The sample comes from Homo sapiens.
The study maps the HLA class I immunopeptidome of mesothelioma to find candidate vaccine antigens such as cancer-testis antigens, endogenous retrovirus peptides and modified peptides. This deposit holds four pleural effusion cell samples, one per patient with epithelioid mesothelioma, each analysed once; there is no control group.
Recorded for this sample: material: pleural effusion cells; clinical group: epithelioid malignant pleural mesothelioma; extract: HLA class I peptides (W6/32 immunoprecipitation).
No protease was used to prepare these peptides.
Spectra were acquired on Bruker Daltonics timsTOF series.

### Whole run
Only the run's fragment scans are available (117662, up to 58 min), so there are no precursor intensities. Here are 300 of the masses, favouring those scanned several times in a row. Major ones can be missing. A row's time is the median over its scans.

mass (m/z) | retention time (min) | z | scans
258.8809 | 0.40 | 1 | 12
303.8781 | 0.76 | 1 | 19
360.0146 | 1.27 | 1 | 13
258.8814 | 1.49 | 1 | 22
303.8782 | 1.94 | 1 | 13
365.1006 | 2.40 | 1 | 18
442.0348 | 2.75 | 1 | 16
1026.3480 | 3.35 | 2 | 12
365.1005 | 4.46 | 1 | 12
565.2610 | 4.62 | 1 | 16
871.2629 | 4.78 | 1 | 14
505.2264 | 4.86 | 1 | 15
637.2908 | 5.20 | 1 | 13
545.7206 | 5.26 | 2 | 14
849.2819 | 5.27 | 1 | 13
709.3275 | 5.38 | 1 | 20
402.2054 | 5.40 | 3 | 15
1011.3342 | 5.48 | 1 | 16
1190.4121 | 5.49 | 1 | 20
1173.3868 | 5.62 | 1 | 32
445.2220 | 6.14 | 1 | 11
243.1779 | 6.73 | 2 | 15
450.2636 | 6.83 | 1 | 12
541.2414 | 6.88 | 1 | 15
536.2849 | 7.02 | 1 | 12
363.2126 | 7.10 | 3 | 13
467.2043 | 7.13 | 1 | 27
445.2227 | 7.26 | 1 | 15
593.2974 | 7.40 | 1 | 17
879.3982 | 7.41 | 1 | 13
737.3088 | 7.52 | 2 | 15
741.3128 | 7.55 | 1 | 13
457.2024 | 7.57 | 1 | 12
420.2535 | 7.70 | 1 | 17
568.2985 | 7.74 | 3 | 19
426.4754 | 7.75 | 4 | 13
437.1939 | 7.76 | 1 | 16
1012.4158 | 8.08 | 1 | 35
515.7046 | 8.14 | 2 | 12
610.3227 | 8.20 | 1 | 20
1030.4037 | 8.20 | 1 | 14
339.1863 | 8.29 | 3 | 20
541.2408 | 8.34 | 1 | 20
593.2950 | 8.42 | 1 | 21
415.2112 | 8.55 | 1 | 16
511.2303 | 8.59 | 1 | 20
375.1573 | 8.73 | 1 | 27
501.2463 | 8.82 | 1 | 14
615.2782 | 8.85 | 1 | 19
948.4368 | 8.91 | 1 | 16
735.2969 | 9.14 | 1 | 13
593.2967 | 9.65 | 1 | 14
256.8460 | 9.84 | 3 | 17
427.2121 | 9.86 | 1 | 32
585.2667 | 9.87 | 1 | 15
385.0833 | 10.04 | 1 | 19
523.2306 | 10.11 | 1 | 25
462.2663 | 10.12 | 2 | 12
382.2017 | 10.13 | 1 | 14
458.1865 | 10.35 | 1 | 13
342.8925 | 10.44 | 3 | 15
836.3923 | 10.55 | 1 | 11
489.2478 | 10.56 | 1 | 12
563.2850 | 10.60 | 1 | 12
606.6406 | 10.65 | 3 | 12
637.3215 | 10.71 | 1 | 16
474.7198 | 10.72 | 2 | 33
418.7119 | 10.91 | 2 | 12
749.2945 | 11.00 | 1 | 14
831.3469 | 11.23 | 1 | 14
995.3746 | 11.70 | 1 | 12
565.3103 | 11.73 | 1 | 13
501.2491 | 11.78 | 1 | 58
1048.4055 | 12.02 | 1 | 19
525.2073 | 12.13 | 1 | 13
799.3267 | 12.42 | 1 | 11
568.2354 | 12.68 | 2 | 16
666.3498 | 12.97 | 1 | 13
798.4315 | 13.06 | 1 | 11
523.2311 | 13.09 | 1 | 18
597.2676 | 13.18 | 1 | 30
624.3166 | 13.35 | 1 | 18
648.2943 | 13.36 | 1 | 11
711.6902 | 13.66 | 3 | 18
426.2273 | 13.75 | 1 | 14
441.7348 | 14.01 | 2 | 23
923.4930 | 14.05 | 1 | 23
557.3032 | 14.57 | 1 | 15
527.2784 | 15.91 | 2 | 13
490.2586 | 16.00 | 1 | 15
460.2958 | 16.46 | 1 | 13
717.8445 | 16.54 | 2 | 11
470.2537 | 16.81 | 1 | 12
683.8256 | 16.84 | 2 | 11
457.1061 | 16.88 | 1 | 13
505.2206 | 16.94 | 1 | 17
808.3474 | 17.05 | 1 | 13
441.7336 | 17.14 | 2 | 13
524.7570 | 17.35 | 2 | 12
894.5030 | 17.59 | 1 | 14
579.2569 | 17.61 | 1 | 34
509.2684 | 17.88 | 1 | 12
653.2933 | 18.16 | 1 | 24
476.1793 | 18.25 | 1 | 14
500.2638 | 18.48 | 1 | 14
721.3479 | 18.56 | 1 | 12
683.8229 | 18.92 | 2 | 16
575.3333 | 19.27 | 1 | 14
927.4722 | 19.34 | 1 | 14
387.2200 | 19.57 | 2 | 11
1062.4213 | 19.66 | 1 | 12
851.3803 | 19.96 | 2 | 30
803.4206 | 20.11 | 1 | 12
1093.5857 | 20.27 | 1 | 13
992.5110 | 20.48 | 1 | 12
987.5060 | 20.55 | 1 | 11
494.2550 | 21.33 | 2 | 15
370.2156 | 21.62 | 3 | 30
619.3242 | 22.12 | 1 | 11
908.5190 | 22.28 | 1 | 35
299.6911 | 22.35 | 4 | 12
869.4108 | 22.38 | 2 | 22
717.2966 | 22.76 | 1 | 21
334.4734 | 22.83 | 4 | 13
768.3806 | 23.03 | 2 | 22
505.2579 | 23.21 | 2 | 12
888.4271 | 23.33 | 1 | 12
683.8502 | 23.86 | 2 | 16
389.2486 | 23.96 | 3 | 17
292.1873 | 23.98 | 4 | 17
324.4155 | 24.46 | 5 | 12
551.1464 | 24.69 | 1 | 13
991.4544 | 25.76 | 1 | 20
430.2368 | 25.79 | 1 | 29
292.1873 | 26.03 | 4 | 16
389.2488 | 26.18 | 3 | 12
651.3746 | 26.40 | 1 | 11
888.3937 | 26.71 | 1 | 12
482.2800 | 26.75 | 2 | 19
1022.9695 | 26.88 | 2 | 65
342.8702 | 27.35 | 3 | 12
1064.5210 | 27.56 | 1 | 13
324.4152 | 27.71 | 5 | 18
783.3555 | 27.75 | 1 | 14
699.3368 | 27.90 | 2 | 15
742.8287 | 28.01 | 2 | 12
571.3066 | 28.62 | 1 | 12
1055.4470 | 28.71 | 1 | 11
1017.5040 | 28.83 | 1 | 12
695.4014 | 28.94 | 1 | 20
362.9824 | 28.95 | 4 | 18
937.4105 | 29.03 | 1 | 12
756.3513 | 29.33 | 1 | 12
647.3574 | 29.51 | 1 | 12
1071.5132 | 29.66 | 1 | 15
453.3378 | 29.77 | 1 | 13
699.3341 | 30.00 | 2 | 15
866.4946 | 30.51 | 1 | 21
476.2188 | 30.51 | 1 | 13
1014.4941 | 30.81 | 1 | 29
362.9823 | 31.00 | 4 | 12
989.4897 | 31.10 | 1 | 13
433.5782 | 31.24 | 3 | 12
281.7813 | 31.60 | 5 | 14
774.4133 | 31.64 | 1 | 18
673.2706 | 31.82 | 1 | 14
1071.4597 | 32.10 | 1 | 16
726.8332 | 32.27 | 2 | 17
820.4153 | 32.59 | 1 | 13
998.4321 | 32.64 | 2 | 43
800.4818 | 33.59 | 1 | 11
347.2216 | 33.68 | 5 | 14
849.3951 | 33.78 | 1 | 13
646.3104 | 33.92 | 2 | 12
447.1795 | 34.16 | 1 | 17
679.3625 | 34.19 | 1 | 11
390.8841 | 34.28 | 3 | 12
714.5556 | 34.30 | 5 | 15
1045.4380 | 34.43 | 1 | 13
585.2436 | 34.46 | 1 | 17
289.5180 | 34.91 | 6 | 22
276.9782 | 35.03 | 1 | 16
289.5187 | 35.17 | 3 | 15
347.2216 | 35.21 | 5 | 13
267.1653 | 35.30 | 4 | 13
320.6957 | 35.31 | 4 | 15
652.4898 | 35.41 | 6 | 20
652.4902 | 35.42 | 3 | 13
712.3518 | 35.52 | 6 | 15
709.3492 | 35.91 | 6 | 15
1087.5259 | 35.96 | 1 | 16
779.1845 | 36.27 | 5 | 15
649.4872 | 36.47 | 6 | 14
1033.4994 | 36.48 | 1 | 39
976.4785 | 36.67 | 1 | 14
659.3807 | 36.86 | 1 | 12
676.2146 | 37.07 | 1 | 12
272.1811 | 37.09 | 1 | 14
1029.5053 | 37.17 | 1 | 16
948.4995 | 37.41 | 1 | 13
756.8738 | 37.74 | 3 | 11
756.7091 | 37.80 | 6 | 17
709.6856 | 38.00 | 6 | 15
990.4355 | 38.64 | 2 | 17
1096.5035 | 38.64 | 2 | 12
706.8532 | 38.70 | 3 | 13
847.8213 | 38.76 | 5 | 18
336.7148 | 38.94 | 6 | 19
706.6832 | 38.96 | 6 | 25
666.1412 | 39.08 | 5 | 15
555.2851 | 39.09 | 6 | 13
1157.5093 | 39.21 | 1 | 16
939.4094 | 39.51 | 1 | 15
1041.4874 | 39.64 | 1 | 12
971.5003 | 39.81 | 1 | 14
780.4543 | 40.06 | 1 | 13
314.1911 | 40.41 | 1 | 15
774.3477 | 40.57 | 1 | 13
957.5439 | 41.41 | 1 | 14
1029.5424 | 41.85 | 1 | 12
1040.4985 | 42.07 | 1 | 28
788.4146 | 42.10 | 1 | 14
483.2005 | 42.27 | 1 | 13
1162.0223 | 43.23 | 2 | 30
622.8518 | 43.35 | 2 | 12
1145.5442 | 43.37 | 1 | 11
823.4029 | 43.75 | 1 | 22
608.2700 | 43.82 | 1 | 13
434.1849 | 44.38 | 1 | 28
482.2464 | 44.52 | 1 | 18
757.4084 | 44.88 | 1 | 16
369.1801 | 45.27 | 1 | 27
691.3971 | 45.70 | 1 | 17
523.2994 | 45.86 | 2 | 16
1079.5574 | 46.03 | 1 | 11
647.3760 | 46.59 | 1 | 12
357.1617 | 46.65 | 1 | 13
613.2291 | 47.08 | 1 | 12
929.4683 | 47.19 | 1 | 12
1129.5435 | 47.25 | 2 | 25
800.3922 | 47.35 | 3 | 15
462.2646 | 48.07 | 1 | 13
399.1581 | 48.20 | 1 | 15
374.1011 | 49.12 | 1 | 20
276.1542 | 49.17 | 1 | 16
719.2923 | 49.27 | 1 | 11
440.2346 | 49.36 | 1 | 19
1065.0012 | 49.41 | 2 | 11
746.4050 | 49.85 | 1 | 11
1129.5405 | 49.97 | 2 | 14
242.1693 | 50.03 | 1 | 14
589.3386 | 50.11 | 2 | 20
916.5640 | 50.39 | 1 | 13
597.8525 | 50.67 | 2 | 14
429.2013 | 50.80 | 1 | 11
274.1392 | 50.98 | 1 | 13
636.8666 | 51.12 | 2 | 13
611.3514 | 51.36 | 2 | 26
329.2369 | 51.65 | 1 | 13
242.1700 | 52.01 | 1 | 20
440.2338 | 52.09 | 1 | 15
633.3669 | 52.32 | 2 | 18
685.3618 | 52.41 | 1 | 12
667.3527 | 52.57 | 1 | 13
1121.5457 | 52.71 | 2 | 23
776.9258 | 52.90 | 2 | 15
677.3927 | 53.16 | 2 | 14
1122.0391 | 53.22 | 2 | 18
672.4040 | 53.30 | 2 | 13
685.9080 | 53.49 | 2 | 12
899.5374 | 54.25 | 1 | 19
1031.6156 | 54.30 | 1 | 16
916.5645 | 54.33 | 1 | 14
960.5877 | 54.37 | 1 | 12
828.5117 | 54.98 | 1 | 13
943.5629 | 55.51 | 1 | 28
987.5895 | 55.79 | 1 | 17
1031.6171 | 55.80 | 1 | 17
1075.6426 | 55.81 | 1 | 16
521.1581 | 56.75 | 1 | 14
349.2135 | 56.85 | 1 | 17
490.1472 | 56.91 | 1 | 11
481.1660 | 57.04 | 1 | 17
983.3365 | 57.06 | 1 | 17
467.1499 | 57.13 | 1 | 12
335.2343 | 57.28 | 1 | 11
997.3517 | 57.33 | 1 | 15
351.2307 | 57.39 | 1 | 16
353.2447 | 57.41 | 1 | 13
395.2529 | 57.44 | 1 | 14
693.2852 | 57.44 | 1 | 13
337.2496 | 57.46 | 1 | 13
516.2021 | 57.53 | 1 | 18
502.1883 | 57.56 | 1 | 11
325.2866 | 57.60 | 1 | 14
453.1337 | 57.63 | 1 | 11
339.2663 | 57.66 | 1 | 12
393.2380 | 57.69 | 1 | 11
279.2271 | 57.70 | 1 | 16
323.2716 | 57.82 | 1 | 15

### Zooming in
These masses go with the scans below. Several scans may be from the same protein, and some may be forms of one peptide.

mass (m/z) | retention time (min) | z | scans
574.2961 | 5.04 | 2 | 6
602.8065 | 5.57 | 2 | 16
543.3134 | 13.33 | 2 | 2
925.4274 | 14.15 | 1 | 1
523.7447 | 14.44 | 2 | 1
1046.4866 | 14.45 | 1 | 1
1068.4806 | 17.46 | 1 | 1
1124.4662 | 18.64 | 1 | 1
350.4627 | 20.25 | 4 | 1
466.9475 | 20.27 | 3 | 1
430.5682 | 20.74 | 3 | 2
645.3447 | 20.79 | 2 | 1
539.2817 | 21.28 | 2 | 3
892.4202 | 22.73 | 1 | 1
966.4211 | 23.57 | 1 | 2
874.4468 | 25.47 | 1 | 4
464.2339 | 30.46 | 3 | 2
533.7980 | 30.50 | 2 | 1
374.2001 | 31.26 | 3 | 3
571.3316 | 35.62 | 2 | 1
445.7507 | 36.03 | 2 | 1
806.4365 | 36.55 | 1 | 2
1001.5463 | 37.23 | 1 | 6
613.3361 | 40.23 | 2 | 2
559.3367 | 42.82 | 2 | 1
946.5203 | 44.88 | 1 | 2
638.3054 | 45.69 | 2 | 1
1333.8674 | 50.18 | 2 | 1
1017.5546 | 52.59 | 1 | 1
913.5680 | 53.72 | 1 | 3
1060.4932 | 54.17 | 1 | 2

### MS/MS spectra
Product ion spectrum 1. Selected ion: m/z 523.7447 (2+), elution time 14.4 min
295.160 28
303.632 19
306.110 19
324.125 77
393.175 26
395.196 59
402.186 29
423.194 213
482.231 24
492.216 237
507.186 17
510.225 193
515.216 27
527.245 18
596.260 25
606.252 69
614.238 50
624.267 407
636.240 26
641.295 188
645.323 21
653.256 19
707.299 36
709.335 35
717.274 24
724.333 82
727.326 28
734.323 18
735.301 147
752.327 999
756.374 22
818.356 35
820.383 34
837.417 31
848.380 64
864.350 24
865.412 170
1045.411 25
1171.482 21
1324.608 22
Explained peaks:
295.160 → y2
324.125 → b3
423.194 → b4
510.225 → b5
624.267 → b6
752.327 → b7
865.412 → b8
820.383 → y7-H2O
306.110 → b3-H2O
492.216 → b5-H2O
606.252 → b6-H2O
303.632 → b6-H2O++
734.323 → b7-H2O
735.301 → b7-NH3
848.380 → b8-NH3
395.196 → a4
482.231 → a5
724.333 → a7
837.417 → a8
515.216 → p-NH3++
Proposed sequence: HADVSNQLY (prob. 99%)

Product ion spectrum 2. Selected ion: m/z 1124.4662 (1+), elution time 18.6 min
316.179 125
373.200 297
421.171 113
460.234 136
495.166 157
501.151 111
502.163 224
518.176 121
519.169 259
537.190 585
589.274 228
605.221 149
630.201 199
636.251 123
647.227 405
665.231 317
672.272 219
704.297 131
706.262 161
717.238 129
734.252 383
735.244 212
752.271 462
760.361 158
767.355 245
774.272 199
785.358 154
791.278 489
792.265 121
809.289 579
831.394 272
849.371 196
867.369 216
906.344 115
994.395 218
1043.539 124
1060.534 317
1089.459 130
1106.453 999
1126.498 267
Explained peaks:
316.179 → y3
373.200 → y4
460.234 → y5
589.274 → y6
704.297 → y7
867.369 → y8
421.171 → b3
665.231 → b5
752.271 → b6
809.289 → b7
906.344 → b8
849.371 → y8-H2O
647.227 → b5-H2O
734.252 → b6-H2O
735.244 → b6-NH3
791.278 → b7-H2O
792.265 → b7-NH3
1106.453 → p-H2O
495.166 → YDES internal
Proposed sequence: QEYDESGPSI (prob. 99%)

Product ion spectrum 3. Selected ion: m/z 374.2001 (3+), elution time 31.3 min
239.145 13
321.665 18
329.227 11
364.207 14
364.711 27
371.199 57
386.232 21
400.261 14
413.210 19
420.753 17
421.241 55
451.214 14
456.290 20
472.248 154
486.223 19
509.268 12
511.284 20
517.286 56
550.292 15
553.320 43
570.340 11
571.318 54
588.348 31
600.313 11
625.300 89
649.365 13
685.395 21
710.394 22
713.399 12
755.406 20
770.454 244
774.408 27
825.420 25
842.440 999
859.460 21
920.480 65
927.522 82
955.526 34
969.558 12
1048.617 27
Explained peaks:
550.292 → y4
649.365 → y5
920.480 → y7
517.286 → y8++
472.248 → b4
571.318 → b5
364.207 → b6++
842.440 → b7
955.526 → b8
710.394 → b6-NH3
825.420 → b7-NH3
413.210 → b7-NH3++
329.227 → a3
927.522 → a8
371.199 → RDV internal
486.223 → DVRD internal
Proposed sequence: SIRDVRDIF (prob. 90%)

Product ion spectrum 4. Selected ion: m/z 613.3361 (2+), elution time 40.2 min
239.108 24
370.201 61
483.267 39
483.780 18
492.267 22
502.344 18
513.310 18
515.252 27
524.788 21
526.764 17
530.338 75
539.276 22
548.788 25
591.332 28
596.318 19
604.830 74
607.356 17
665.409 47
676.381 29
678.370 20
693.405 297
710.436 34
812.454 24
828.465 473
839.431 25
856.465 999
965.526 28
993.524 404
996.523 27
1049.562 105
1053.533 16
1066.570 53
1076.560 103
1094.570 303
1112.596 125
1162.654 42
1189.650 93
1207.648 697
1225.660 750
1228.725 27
Explained peaks:
370.201 → y3
530.338 → b4
693.405 → b5
856.465 → b6
993.524 → b7
1094.570 → b8
515.252 → y4-H2O
513.310 → b4-NH3
676.381 → b5-NH3
839.431 → b6-NH3
1076.560 → b8-H2O
539.276 → b8-NH3++
502.344 → a4
665.409 → a5
828.465 → a6
965.526 → a7
1066.570 → a8
604.830 → p-NH3++
1225.660 → p
239.108 → HT internal
Proposed sequence: RLFLYYHTL (prob. 99%)

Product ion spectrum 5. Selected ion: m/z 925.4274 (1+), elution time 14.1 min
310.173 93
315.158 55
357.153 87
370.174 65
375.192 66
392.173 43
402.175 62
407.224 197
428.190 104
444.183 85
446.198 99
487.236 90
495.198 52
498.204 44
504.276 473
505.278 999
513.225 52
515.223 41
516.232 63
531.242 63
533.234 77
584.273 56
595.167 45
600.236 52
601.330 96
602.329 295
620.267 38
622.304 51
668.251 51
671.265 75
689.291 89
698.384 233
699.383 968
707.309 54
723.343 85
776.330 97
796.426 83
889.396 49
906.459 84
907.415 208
Explained peaks:
622.304 → y7
723.343 → y8
446.198 → b5
533.234 → b6
620.267 → b7
707.309 → b8
428.190 → b5-H2O
515.223 → b6-H2O
689.291 → b8-H2O
776.330 → b9-H2O
907.415 → p-H2O
Proposed sequence: MATAASSSSL (prob. 99%)

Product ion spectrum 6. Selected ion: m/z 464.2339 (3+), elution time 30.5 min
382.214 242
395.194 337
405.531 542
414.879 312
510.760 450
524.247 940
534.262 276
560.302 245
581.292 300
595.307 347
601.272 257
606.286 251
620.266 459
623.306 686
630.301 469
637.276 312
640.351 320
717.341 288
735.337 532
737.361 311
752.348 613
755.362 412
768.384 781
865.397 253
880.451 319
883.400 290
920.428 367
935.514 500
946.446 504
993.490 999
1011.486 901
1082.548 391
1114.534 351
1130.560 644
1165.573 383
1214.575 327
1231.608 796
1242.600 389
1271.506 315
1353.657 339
Explained peaks:
768.384 → y6
395.194 → b3
524.247 → b4
623.306 → b5
752.348 → b6
880.451 → b7
1011.486 → b8
630.301 → b10++
606.286 → b5-NH3
735.337 → b6-NH3
993.490 → b8-H2O
1242.600 → b10-NH3
595.307 → a5
Proposed sequence: KEHEVEKMFTL (prob. 99%)

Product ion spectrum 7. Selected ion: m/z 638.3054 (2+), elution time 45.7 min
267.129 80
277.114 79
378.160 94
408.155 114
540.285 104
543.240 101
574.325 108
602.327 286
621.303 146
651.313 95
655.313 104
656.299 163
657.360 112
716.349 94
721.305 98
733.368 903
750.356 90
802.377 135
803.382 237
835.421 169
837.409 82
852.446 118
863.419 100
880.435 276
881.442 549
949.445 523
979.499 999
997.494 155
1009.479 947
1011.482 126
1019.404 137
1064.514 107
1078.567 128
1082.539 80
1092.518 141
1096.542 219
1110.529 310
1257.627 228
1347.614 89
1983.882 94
Explained peaks:
267.129 → y2
543.240 → y4
602.327 → b5
733.368 → b6
880.435 → b7
1009.479 → b8
1110.529 → b9
378.160 → y3-H2O
716.349 → b6-NH3
863.419 → b7-NH3
1092.518 → b9-H2O
574.325 → a5
852.446 → a7
1082.539 → a9
277.114 → FE internal
408.155 → MFE internal
Proposed sequence: KMTQIMFETF (prob. 95%)

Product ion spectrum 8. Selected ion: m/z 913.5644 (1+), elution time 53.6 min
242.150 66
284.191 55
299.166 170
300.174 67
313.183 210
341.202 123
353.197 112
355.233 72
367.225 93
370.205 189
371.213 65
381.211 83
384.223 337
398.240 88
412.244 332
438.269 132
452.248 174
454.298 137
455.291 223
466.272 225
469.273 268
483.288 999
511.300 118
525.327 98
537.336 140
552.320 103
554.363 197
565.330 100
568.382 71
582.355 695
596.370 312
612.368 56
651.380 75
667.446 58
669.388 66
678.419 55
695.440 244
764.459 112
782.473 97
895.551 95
Explained peaks:
284.191 → b3
412.244 → b4
483.288 → b5
582.355 → b6
695.440 → b7
782.473 → b8
612.368 → y6-H2O
466.272 → b5-NH3
565.330 → b6-NH3
678.419 → b7-NH3
764.459 → b8-H2O
455.291 → a5
554.363 → a6
667.446 → a7
895.551 → p-H2O
242.150 → IQ internal
299.166 → QAV internal
313.183 → AIQ internal
384.223 → AIQA internal
300.174 → QAV internal 13C
Proposed sequence: VAIQAVLSL (prob. 98%)

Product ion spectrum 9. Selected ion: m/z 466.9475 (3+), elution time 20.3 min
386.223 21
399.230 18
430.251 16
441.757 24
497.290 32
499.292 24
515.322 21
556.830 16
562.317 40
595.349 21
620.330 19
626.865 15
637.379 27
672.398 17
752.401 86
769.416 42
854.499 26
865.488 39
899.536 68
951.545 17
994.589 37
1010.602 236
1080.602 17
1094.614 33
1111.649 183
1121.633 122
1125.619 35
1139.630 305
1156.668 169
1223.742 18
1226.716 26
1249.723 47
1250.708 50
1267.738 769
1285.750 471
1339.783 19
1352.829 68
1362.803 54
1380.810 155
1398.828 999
Explained peaks:
399.230 → b3
769.416 → b6
441.757 → b7++
1010.602 → b8
1139.630 → b9
1267.738 → b10
637.379 → b5-NH3
752.401 → b6-NH3
865.488 → b7-NH3
497.290 → b8-NH3++
1121.633 → b9-H2O
1249.723 → b10-H2O
1250.708 → b10-NH3
1111.649 → a9
1398.828 → p
Proposed sequence: REIVRDIKEKL (prob. 98%)

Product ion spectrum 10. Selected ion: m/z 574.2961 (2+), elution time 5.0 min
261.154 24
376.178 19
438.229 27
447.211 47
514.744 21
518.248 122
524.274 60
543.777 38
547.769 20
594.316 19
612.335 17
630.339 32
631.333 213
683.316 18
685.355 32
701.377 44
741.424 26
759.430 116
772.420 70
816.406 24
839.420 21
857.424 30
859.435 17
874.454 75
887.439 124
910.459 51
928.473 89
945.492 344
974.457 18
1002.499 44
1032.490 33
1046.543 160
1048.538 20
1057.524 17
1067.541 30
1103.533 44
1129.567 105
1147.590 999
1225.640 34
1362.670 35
Explained peaks:
261.154 → y2
376.178 → y3
447.211 → y4
518.248 → y5
631.333 → y6
759.430 → y7
874.454 → y8
945.492 → y9
1046.543 → y10
630.339 → b6
701.377 → b7
772.420 → b8
887.439 → b9
741.424 → y7-H2O
857.424 → y8-NH3
928.473 → y9-NH3
612.335 → b6-H2O
859.435 → a9
1147.590 → p
Proposed sequence: TTADKIAADNK (prob. 99%)

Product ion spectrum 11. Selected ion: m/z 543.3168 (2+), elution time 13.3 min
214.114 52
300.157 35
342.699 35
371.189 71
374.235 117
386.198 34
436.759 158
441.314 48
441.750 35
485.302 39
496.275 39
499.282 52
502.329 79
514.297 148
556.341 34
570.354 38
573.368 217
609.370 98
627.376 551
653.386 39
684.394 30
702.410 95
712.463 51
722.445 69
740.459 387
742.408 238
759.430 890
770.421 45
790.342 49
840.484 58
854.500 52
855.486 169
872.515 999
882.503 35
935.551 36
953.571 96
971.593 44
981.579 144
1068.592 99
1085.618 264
Explained peaks:
374.235 → y3
502.329 → y4
573.368 → y5
702.410 → y6
759.430 → y7
872.515 → y8
436.759 → y8++
971.593 → y9
214.114 → b2
840.484 → b8
953.571 → b9
485.302 → y4-NH3
556.341 → y5-NH3
684.394 → y6-H2O
342.699 → y6-H2O++
742.408 → y7-NH3
854.500 → y8-H2O
855.486 → y8-NH3
935.551 → b9-H2O
1085.618 → p
300.157 → LGE internal
371.189 → LGEA internal
386.198 → GEAK internal
441.314 → AKKL internal
Proposed sequence: NVLGEAKKLN (prob. 99%)

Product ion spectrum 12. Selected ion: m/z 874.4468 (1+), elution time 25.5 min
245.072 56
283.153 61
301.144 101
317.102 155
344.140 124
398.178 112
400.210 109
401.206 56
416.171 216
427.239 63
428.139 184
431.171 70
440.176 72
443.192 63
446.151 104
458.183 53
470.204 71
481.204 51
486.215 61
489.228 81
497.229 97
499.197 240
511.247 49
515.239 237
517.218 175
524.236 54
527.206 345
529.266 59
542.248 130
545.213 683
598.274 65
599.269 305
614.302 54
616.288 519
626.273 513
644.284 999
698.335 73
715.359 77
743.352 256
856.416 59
Explained peaks:
344.140 → b3
431.171 → b4
545.213 → b6
644.284 → b7
743.352 → b8
527.206 → b6-H2O
626.273 → b7-H2O
517.218 → a6
616.288 → a7
715.359 → a8
245.072 → ED internal
301.144 → SGGV internal
317.102 → DSGG internal
Proposed sequence: VEDSGGVVL (prob. 99%)

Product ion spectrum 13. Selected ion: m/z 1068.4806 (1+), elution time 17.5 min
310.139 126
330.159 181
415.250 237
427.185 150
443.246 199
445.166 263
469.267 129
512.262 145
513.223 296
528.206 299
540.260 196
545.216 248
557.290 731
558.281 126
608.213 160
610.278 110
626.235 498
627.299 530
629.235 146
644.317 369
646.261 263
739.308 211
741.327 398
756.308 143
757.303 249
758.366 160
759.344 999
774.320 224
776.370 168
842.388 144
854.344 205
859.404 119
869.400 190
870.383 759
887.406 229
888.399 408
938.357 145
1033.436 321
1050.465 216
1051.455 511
Explained peaks:
310.139 → y2
626.235 → y5
739.308 → y6
854.344 → y7
330.159 → b3
443.246 → b4
557.290 → b5
644.317 → b6
759.344 → b7
887.406 → b8
608.213 → y5-H2O
938.357 → y8-NH3
540.260 → b5-NH3
627.299 → b6-NH3
741.327 → b7-H2O
869.400 → b8-H2O
870.383 → b8-NH3
415.250 → a4
859.404 → a8
1050.465 → p-H2O
1051.455 → p-NH3
445.166 → NSDQ internal
Proposed sequence: ITDLNSDQY (prob. 99%)

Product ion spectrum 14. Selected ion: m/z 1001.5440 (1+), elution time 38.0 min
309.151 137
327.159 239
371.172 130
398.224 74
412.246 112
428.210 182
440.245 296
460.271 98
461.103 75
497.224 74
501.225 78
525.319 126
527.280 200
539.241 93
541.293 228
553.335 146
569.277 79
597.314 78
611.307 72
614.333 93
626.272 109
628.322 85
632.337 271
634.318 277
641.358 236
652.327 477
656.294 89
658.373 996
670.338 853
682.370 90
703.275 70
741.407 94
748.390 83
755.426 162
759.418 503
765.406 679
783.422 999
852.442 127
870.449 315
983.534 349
Explained peaks:
460.271 → y4
658.373 → y6
759.418 → y7
670.338 → b6
783.422 → b7
870.449 → b8
741.407 → y7-H2O
652.327 → b6-H2O
765.406 → b7-H2O
852.442 → b8-H2O
755.426 → a7
983.534 → p-H2O
309.151 → PTQ-H2O internal
327.159 → PTQ internal
428.210 → TPTQ internal
440.245 → PTQI internal
527.280 → PTQIS internal
Proposed sequence: IETPTQISL (prob. 99%)

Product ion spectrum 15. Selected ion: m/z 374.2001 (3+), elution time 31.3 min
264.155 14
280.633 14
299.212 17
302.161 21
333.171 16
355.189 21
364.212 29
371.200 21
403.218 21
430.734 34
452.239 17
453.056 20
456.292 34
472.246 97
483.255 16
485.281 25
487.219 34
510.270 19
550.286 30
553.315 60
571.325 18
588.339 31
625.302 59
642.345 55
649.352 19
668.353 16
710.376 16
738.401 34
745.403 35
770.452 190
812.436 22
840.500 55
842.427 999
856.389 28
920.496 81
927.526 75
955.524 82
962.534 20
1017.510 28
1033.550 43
Same precursor as scan 3 and at about the same time. The peaks in common include scan 3's b4, b5, b6++, b7, b8, y4, y5 and y7.
Explained peaks:
550.286 → y4
649.352 → y5
920.496 → y7
1033.550 → y8
472.246 → b4
571.325 → b5
364.212 → b6++
842.427 → b7
955.524 → b8
452.239 → y7-NH3++
553.315 → b5-H2O
710.376 → b6-NH3
927.526 → a8
371.200 → RDV internal
Proposed sequence: SIRDVRDIF (prob. 90%)

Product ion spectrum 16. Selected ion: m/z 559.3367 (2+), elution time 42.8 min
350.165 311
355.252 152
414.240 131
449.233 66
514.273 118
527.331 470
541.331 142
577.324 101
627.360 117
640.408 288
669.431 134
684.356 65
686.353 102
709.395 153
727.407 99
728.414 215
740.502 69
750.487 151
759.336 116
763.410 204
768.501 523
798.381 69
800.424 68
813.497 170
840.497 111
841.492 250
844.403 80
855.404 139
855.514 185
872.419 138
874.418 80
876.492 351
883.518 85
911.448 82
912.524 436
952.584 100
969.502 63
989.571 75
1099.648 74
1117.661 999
Explained peaks:
350.165 → y3
449.233 → y4
577.324 → y5
763.410 → y6
876.492 → y7
989.571 → y8
541.331 → b4
669.431 → b5
768.501 → b6
952.584 → b8
750.487 → b6-H2O
740.502 → a6
1117.661 → p
414.240 → WKV internal
527.331 → LWKV internal
Proposed sequence: KILWKVPSF (prob. 99%)

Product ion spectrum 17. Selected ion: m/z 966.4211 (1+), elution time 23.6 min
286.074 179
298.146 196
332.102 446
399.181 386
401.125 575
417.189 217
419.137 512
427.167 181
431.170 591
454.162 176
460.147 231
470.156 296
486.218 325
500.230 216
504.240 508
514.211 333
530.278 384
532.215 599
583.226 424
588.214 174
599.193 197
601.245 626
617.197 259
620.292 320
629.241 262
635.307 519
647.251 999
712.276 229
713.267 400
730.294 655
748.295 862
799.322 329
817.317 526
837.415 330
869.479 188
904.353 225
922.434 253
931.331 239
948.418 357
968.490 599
Explained peaks:
635.307 → y6
332.102 → b3
419.137 → b4
532.215 → b5
647.251 → b6
748.295 → b7
417.189 → y4-H2O
530.278 → y5-H2O
401.125 → b4-H2O
514.211 → b5-H2O
629.241 → b6-H2O
730.294 → b7-H2O
817.317 → b8-H2O
948.418 → p-H2O
431.170 → DSLD internal
Proposed sequence: SEDSLDTSL (prob. 98%)

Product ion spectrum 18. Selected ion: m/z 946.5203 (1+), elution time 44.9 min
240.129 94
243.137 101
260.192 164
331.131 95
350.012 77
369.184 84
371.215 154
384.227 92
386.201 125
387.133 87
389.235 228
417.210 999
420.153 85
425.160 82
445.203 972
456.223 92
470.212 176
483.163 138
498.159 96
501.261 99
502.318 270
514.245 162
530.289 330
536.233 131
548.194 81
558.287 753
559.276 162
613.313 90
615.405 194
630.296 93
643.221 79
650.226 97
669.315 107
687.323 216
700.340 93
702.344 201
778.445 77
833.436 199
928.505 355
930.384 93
Explained peaks:
260.192 → y2
389.235 → y3
502.318 → y4
833.436 → y7
243.137 → b2
445.203 → b4
558.287 → b5
687.323 → b6
669.315 → b6-H2O
417.210 → a4
530.289 → a5
928.505 → p-H2O
Proposed sequence: IEVCLEKL (prob. 99%)

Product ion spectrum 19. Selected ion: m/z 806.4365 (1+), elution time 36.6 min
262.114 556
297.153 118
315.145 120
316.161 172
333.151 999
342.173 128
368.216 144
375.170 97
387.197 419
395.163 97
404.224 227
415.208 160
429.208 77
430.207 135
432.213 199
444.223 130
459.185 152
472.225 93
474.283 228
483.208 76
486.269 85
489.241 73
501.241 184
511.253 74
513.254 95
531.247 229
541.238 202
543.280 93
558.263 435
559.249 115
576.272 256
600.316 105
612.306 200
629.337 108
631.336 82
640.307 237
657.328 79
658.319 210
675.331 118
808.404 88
Explained peaks:
474.283 → y5
262.114 → b2
333.151 → b3
432.213 → b4
489.241 → b5
576.272 → b6
675.331 → b7
472.225 → b5-NH3
558.263 → b6-H2O
559.249 → b6-NH3
657.328 → b7-H2O
658.319 → b7-NH3
404.224 → a4
342.173 → NAVG internal
Proposed sequence: FNAVGSVL (prob. 98%)

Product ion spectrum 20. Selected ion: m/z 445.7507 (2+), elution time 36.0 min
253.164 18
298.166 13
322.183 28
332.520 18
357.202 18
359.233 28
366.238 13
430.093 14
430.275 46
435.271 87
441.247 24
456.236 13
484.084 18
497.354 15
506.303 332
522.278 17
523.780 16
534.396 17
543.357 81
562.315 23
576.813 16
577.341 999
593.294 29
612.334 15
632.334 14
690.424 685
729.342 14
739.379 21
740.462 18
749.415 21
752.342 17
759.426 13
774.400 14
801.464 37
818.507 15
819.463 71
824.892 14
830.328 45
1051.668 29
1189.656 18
Explained peaks:
322.183 → y2
435.271 → y3
506.303 → y4
577.341 → y5
690.424 → y6
819.463 → y7
456.236 → b5
801.464 → y7-H2O
Proposed sequence: AEIAALRF (prob. 90%)

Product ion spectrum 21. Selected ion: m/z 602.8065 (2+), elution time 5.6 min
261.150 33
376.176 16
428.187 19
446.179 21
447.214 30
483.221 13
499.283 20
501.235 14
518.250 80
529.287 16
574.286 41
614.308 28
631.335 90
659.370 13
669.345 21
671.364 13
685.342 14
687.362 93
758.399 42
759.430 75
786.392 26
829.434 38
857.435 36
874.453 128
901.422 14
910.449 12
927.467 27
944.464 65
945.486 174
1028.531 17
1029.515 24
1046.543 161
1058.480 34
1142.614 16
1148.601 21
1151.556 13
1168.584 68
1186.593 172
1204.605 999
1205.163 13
Against scan 10, the neutral mass is about 57.02 Da heavier. Recurring here: scan 10's y3, y4, y5, y6, y7, y8, y9 and y10. Shifted by that mass: scan 10's b6 to 687.362 (b7 here), b7 to 758.399 (b8 here), b8 to 829.434 (b9 here), b9 to 944.464 (b10 here).
Explained peaks:
261.150 → y2
376.176 → y3
447.214 → y4
518.250 → y5
631.335 → y6
759.430 → y7
874.453 → y8
945.486 → y9
1046.543 → y10
446.179 → b5
574.286 → b6
687.362 → b7
758.399 → b8
829.434 → b9
944.464 → b10
1058.480 → b11
501.235 → y5-NH3
614.308 → y6-NH3
857.435 → y8-NH3
1028.531 → y10-H2O
1029.515 → y10-NH3
669.345 → b7-H2O
659.370 → a7
1204.605 → p
Proposed sequence: GTTADKIAADNK (prob. 99%)

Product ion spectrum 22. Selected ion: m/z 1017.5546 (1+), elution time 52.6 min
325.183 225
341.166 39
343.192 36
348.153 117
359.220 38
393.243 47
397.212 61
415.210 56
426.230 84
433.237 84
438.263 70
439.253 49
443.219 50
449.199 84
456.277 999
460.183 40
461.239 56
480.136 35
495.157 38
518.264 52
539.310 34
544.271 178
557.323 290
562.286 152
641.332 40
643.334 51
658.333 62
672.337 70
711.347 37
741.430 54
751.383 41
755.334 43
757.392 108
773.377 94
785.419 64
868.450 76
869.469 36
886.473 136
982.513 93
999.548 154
Explained peaks:
359.220 → y3
456.277 → y4
557.323 → y5
741.430 → y7
348.153 → b3
461.239 → b4
562.286 → b5
773.377 → b7
886.473 → b8
438.263 → y4-H2O
439.253 → y4-NH3
539.310 → y5-H2O
443.219 → b4-H2O
544.271 → b5-H2O
641.332 → b6-H2O
868.450 → b8-H2O
433.237 → a4
999.548 → p-H2O
325.183 → PNL internal
415.210 → EALT internal
426.230 → LTPN internal
Proposed sequence: FEALTPNLL (prob. 99%)

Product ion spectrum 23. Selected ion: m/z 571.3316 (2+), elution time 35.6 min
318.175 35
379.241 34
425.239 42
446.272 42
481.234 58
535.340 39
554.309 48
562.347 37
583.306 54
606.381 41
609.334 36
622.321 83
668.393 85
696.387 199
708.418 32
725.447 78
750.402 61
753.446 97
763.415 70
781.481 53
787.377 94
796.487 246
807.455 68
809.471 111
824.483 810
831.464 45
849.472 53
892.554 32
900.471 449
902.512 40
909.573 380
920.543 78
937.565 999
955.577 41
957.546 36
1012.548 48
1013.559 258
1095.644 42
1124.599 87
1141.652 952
Explained peaks:
318.175 → y2
763.415 → y6
900.471 → y7
1013.559 → y8
379.241 → b3
535.340 → b4
606.381 → b5
753.446 → b6
824.483 → b7
937.565 → b8
807.455 → b7-NH3
920.543 → b8-NH3
725.447 → a6
796.487 → a7
909.573 → a8
1141.652 → p
Proposed sequence: KLHRAFAIW (prob. 99%)
Probably mixed in: HEEIIKVYL [z=2] - b5 622.321, b6 750.402, b7 849.472, b8 1012.548

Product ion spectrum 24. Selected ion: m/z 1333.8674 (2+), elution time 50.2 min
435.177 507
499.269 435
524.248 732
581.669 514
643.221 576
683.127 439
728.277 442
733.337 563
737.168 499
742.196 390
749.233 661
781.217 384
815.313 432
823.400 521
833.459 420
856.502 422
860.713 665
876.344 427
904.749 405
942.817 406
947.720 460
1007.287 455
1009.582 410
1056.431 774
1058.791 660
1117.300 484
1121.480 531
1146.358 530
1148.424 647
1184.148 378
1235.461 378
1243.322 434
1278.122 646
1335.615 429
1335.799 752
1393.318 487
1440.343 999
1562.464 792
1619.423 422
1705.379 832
Explained peaks: no assignments
Proposed sequence: unidentified

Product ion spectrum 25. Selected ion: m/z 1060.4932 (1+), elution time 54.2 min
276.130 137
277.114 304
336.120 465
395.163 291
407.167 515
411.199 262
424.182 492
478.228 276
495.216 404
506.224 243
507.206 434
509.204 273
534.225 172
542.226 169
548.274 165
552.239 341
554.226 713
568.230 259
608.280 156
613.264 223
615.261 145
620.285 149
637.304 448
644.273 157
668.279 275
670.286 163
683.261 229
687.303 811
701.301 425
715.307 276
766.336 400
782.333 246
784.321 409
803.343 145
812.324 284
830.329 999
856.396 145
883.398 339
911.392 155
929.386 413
Explained peaks:
637.304 → y6
277.114 → b2
424.182 → b3
495.216 → b4
552.239 → b5
715.307 → b6
830.329 → b7
929.386 → b8
548.274 → y5-H2O
534.225 → b5-H2O
812.324 → b7-H2O
911.392 → b8-H2O
687.303 → a6
276.130 → FAG internal
336.120 → GYD internal
Proposed sequence: FEFAGYDVL (prob. 99%)

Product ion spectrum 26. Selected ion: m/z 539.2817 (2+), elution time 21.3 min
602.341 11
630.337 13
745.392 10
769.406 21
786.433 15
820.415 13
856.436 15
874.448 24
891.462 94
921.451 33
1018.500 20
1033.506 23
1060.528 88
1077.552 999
Explained peaks:
820.415 → y7
921.451 → y8
630.337 → b6
786.433 → b7
769.406 → b7-NH3
856.436 → b8-NH3
602.341 → a6
1077.552 → p
Proposed sequence: RTAMGLRSW (prob. 90%)

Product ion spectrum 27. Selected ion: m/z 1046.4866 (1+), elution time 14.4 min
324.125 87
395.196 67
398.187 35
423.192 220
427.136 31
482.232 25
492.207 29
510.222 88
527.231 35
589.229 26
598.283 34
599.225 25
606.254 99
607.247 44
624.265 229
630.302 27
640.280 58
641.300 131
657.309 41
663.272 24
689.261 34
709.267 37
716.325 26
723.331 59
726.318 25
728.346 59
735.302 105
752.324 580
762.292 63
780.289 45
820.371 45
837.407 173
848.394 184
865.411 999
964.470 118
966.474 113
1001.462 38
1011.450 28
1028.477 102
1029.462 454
Same neutral mass as scan 1, in a different charge state and at about the same time. The peaks in common include scan 1's b3, b4, b5, b6, b7 and b8.
Explained peaks:
324.125 → b3
423.192 → b4
510.222 → b5
624.265 → b6
752.324 → b7
865.411 → b8
820.371 → y7-H2O
492.207 → b5-H2O
606.254 → b6-H2O
735.302 → b7-NH3
395.196 → a4
482.232 → a5
837.407 → a8
1028.477 → p-H2O
607.247 → b6-H2O 13C
Proposed sequence: HADVSNQLY (prob. 99%)

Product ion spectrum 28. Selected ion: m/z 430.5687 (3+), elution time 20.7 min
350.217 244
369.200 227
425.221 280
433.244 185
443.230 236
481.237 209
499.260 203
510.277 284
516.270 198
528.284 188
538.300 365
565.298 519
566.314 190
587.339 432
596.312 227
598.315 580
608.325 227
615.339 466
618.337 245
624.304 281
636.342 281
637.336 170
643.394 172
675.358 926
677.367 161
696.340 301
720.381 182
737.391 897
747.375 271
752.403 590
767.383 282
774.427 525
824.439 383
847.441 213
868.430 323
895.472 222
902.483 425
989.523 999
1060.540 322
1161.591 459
Explained peaks:
425.221 → y3
538.300 → y4
675.358 → y5
774.427 → y6
902.483 → y7
989.523 → y8
1060.540 → y9
1161.591 → y10
516.270 → b5
615.339 → b6
752.403 → b7
433.244 → b8++
443.230 → y7-NH3++
598.315 → b6-NH3
587.339 → a6
350.217 → VHL internal
510.277 → HLMK internal
Proposed sequence: KTASQVHLMKF (prob. 99%)

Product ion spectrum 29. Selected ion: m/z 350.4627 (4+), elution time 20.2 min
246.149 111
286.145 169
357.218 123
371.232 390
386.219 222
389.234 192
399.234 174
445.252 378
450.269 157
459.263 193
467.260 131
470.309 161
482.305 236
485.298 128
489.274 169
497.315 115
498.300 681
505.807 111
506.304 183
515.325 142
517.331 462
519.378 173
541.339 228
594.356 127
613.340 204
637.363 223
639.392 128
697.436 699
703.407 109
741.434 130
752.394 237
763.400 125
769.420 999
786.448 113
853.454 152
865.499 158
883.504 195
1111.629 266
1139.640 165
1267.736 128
The same neutral mass as scan 9, at another charge and at about the same time. Shared peaks include scan 9's b3, b6, b9 and b10.
Explained peaks:
389.234 → y3
517.331 → y4
286.145 → b2
399.234 → b3
498.300 → b4
769.420 → b6
505.807 → b8++
1139.640 → b9
1267.736 → b10
883.504 → y7-H2O
613.340 → y10-NH3++
637.363 → b5-NH3
752.394 → b6-NH3
865.499 → b7-NH3
371.232 → a3
470.309 → a4
741.434 → a6
Proposed sequence: REIVRDIKEKL (prob. 99%)

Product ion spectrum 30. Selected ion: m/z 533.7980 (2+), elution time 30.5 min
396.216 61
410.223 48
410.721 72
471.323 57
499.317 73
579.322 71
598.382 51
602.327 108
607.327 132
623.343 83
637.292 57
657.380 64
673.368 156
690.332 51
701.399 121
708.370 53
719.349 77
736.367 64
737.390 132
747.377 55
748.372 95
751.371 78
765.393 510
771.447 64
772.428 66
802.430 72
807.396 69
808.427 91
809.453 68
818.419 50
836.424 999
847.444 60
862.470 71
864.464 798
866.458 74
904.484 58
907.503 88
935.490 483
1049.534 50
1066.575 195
Explained peaks:
809.453 → y7
499.317 → b4
602.327 → b5
765.393 → b6
864.464 → b7
935.490 → b8
747.377 → b6-H2O
748.372 → b6-NH3
847.444 → b7-NH3
471.323 → a4
737.390 → a6
907.503 → a8
1066.575 → p
Proposed sequence: KEKLCYVAL (prob. 99%)

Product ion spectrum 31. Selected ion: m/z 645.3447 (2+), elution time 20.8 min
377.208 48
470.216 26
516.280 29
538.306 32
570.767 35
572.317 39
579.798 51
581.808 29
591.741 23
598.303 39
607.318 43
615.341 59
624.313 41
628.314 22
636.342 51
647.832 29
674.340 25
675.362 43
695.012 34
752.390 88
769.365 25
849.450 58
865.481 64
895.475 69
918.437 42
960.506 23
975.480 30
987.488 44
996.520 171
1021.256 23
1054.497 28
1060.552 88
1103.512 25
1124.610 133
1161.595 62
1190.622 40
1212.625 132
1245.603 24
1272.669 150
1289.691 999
The same neutral mass as scan 28, at another charge and at about the same time. Shared peaks include that scan's b5, b6, b7, y4, y5, y9 and y10.
Explained peaks:
538.306 → y4
675.362 → y5
1060.552 → y9
1161.595 → y10
516.280 → b5
615.341 → b6
752.390 → b7
865.481 → b8
996.520 → b9
1124.610 → b10
598.303 → b6-NH3
636.342 → p-H2O++
1289.691 → p
Proposed sequence: KTASQVHLMKF (prob. 99%)

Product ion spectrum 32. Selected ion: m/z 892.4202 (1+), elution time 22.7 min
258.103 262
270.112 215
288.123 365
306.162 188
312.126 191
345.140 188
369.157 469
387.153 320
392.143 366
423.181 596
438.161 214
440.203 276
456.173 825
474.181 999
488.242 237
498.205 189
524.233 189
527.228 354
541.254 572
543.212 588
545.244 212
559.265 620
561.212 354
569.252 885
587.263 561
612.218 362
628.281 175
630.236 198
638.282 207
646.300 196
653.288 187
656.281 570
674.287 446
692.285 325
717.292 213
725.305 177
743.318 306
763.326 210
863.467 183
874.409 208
Explained peaks:
306.162 → y3
258.103 → b3
387.153 → b4
474.181 → b5
587.263 → b6
674.287 → b7
456.173 → b5-H2O
569.252 → b6-H2O
656.281 → b7-H2O
743.318 → b8-H2O
559.265 → a6
646.300 → a7
874.409 → p-H2O
Proposed sequence: GEAESISSL (prob. 85%) / TADGESLSI (prob. 15%)

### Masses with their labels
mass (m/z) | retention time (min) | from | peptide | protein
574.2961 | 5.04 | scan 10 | TTADKIAADNK | spa of Staphylococcus aureus, a contaminant
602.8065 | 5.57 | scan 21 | GTTADKIAADNK | spa of Staphylococcus aureus, a contaminant
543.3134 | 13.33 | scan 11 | NVLGEAKKLN | spa of Staphylococcus aureus, a contaminant
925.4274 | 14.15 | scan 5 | MATAASSSSL | ACTG1 (or a close relative)
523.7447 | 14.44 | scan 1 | HADVSNQLY | ATP6V1B2
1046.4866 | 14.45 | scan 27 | HADVSNQLY | ATP6V1B2
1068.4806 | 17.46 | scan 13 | ITDLNSDQY | SAMD8
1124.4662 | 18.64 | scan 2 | QEYDESGPSI | ACTG1 (or a close relative)
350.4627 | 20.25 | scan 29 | REIVRDIKEKL | ACTG1 (or a close relative)
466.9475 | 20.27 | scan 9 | REIVRDIKEKL | ACTG1 (or a close relative)
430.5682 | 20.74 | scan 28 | KTASQVHLMKF | DMXL1
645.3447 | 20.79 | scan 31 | KTASQVHLMKF | DMXL1
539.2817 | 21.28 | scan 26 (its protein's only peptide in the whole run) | RTAMGLRSW | SEMA4B (rests on one peptide)
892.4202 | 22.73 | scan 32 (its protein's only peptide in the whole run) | GEAESISSL | NUMB (rests on one peptide)
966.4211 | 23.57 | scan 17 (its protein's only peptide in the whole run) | SEDSLDTSL | PDGFA (rests on one peptide)
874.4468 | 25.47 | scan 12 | VEDSGGVVL | ARHGAP28
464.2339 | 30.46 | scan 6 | KEHEVEKMFTL | VPS33A
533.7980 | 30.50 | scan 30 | KEKLCYVAL | ACTG1 (or a close relative)
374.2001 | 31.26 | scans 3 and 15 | SIRDVRDIF | ARHGAP28
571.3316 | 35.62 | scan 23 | KLHRAFAIW | SAMD8
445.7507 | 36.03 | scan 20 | AEIAALRF | VPS33A
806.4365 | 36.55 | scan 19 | FNAVGSVL | VPS33A
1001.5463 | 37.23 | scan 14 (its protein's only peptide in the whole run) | IETPTQISL | DCLRE1C (rests on one peptide)
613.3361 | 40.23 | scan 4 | RLFLYYHTL | SAMD8
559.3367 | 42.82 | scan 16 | KILWKVPSF | ARHGAP28
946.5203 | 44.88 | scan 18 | IEVCLEKL | DMXL1
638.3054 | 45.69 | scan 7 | KMTQIMFETF | ACTG1 (or a close relative)
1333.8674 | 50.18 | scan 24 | unknown | -
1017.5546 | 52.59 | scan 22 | FEALTPNLL | NAT10
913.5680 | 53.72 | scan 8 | VAIQAVLSL | ACTG1 (or a close relative)
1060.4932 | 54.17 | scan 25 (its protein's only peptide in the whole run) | FEFAGYDVL | RARS1 (rests on one peptide)

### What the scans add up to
- Scans 2, 5, 7, 8, 9, 29 and 30: 6 peptides of Actin, cytoplasmic 2 (ACTG1, P63261). These scans cover residues 118-127, 134-142, 206-221, 227-236 and 360-369 of its 375 residues. Each could also come from a close relative.
- Scans 3, 12, 15 and 16: 3 peptides of Rho GTPase-activating protein 28 (ARHGAP28, Q9P2N2). These scans cover residues 3-11, 167-175 and 574-582 of its 729 residues.
- Scans 4, 13 and 23: 3 peptides of Sphingomyelin synthase-related protein 1 (SAMD8, Q96LT4). These scans cover residues 123-131, 272-280 and 358-366 of its 415 residues.
- Scans 6, 19 and 20: 3 peptides of Vacuolar protein sorting-associated protein 33A (VPS33A, Q96AX1). These scans cover residues 56-66, 304-311 and 556-563 of its 596 residues.
- Scans 10, 11 and 21: 3 peptides of Immunoglobulin G-binding protein A (spa, P38507, Staphylococcus aureus), a common contaminant. These scans cover residues 138-147 and 431-442 of its 508 residues.
- Scans 18, 28 and 31: 2 peptides of DmX-like protein 1 (DMXL1, Q9Y485). These scans cover residues 166-176 and 1711-1718 of its 3027 residues.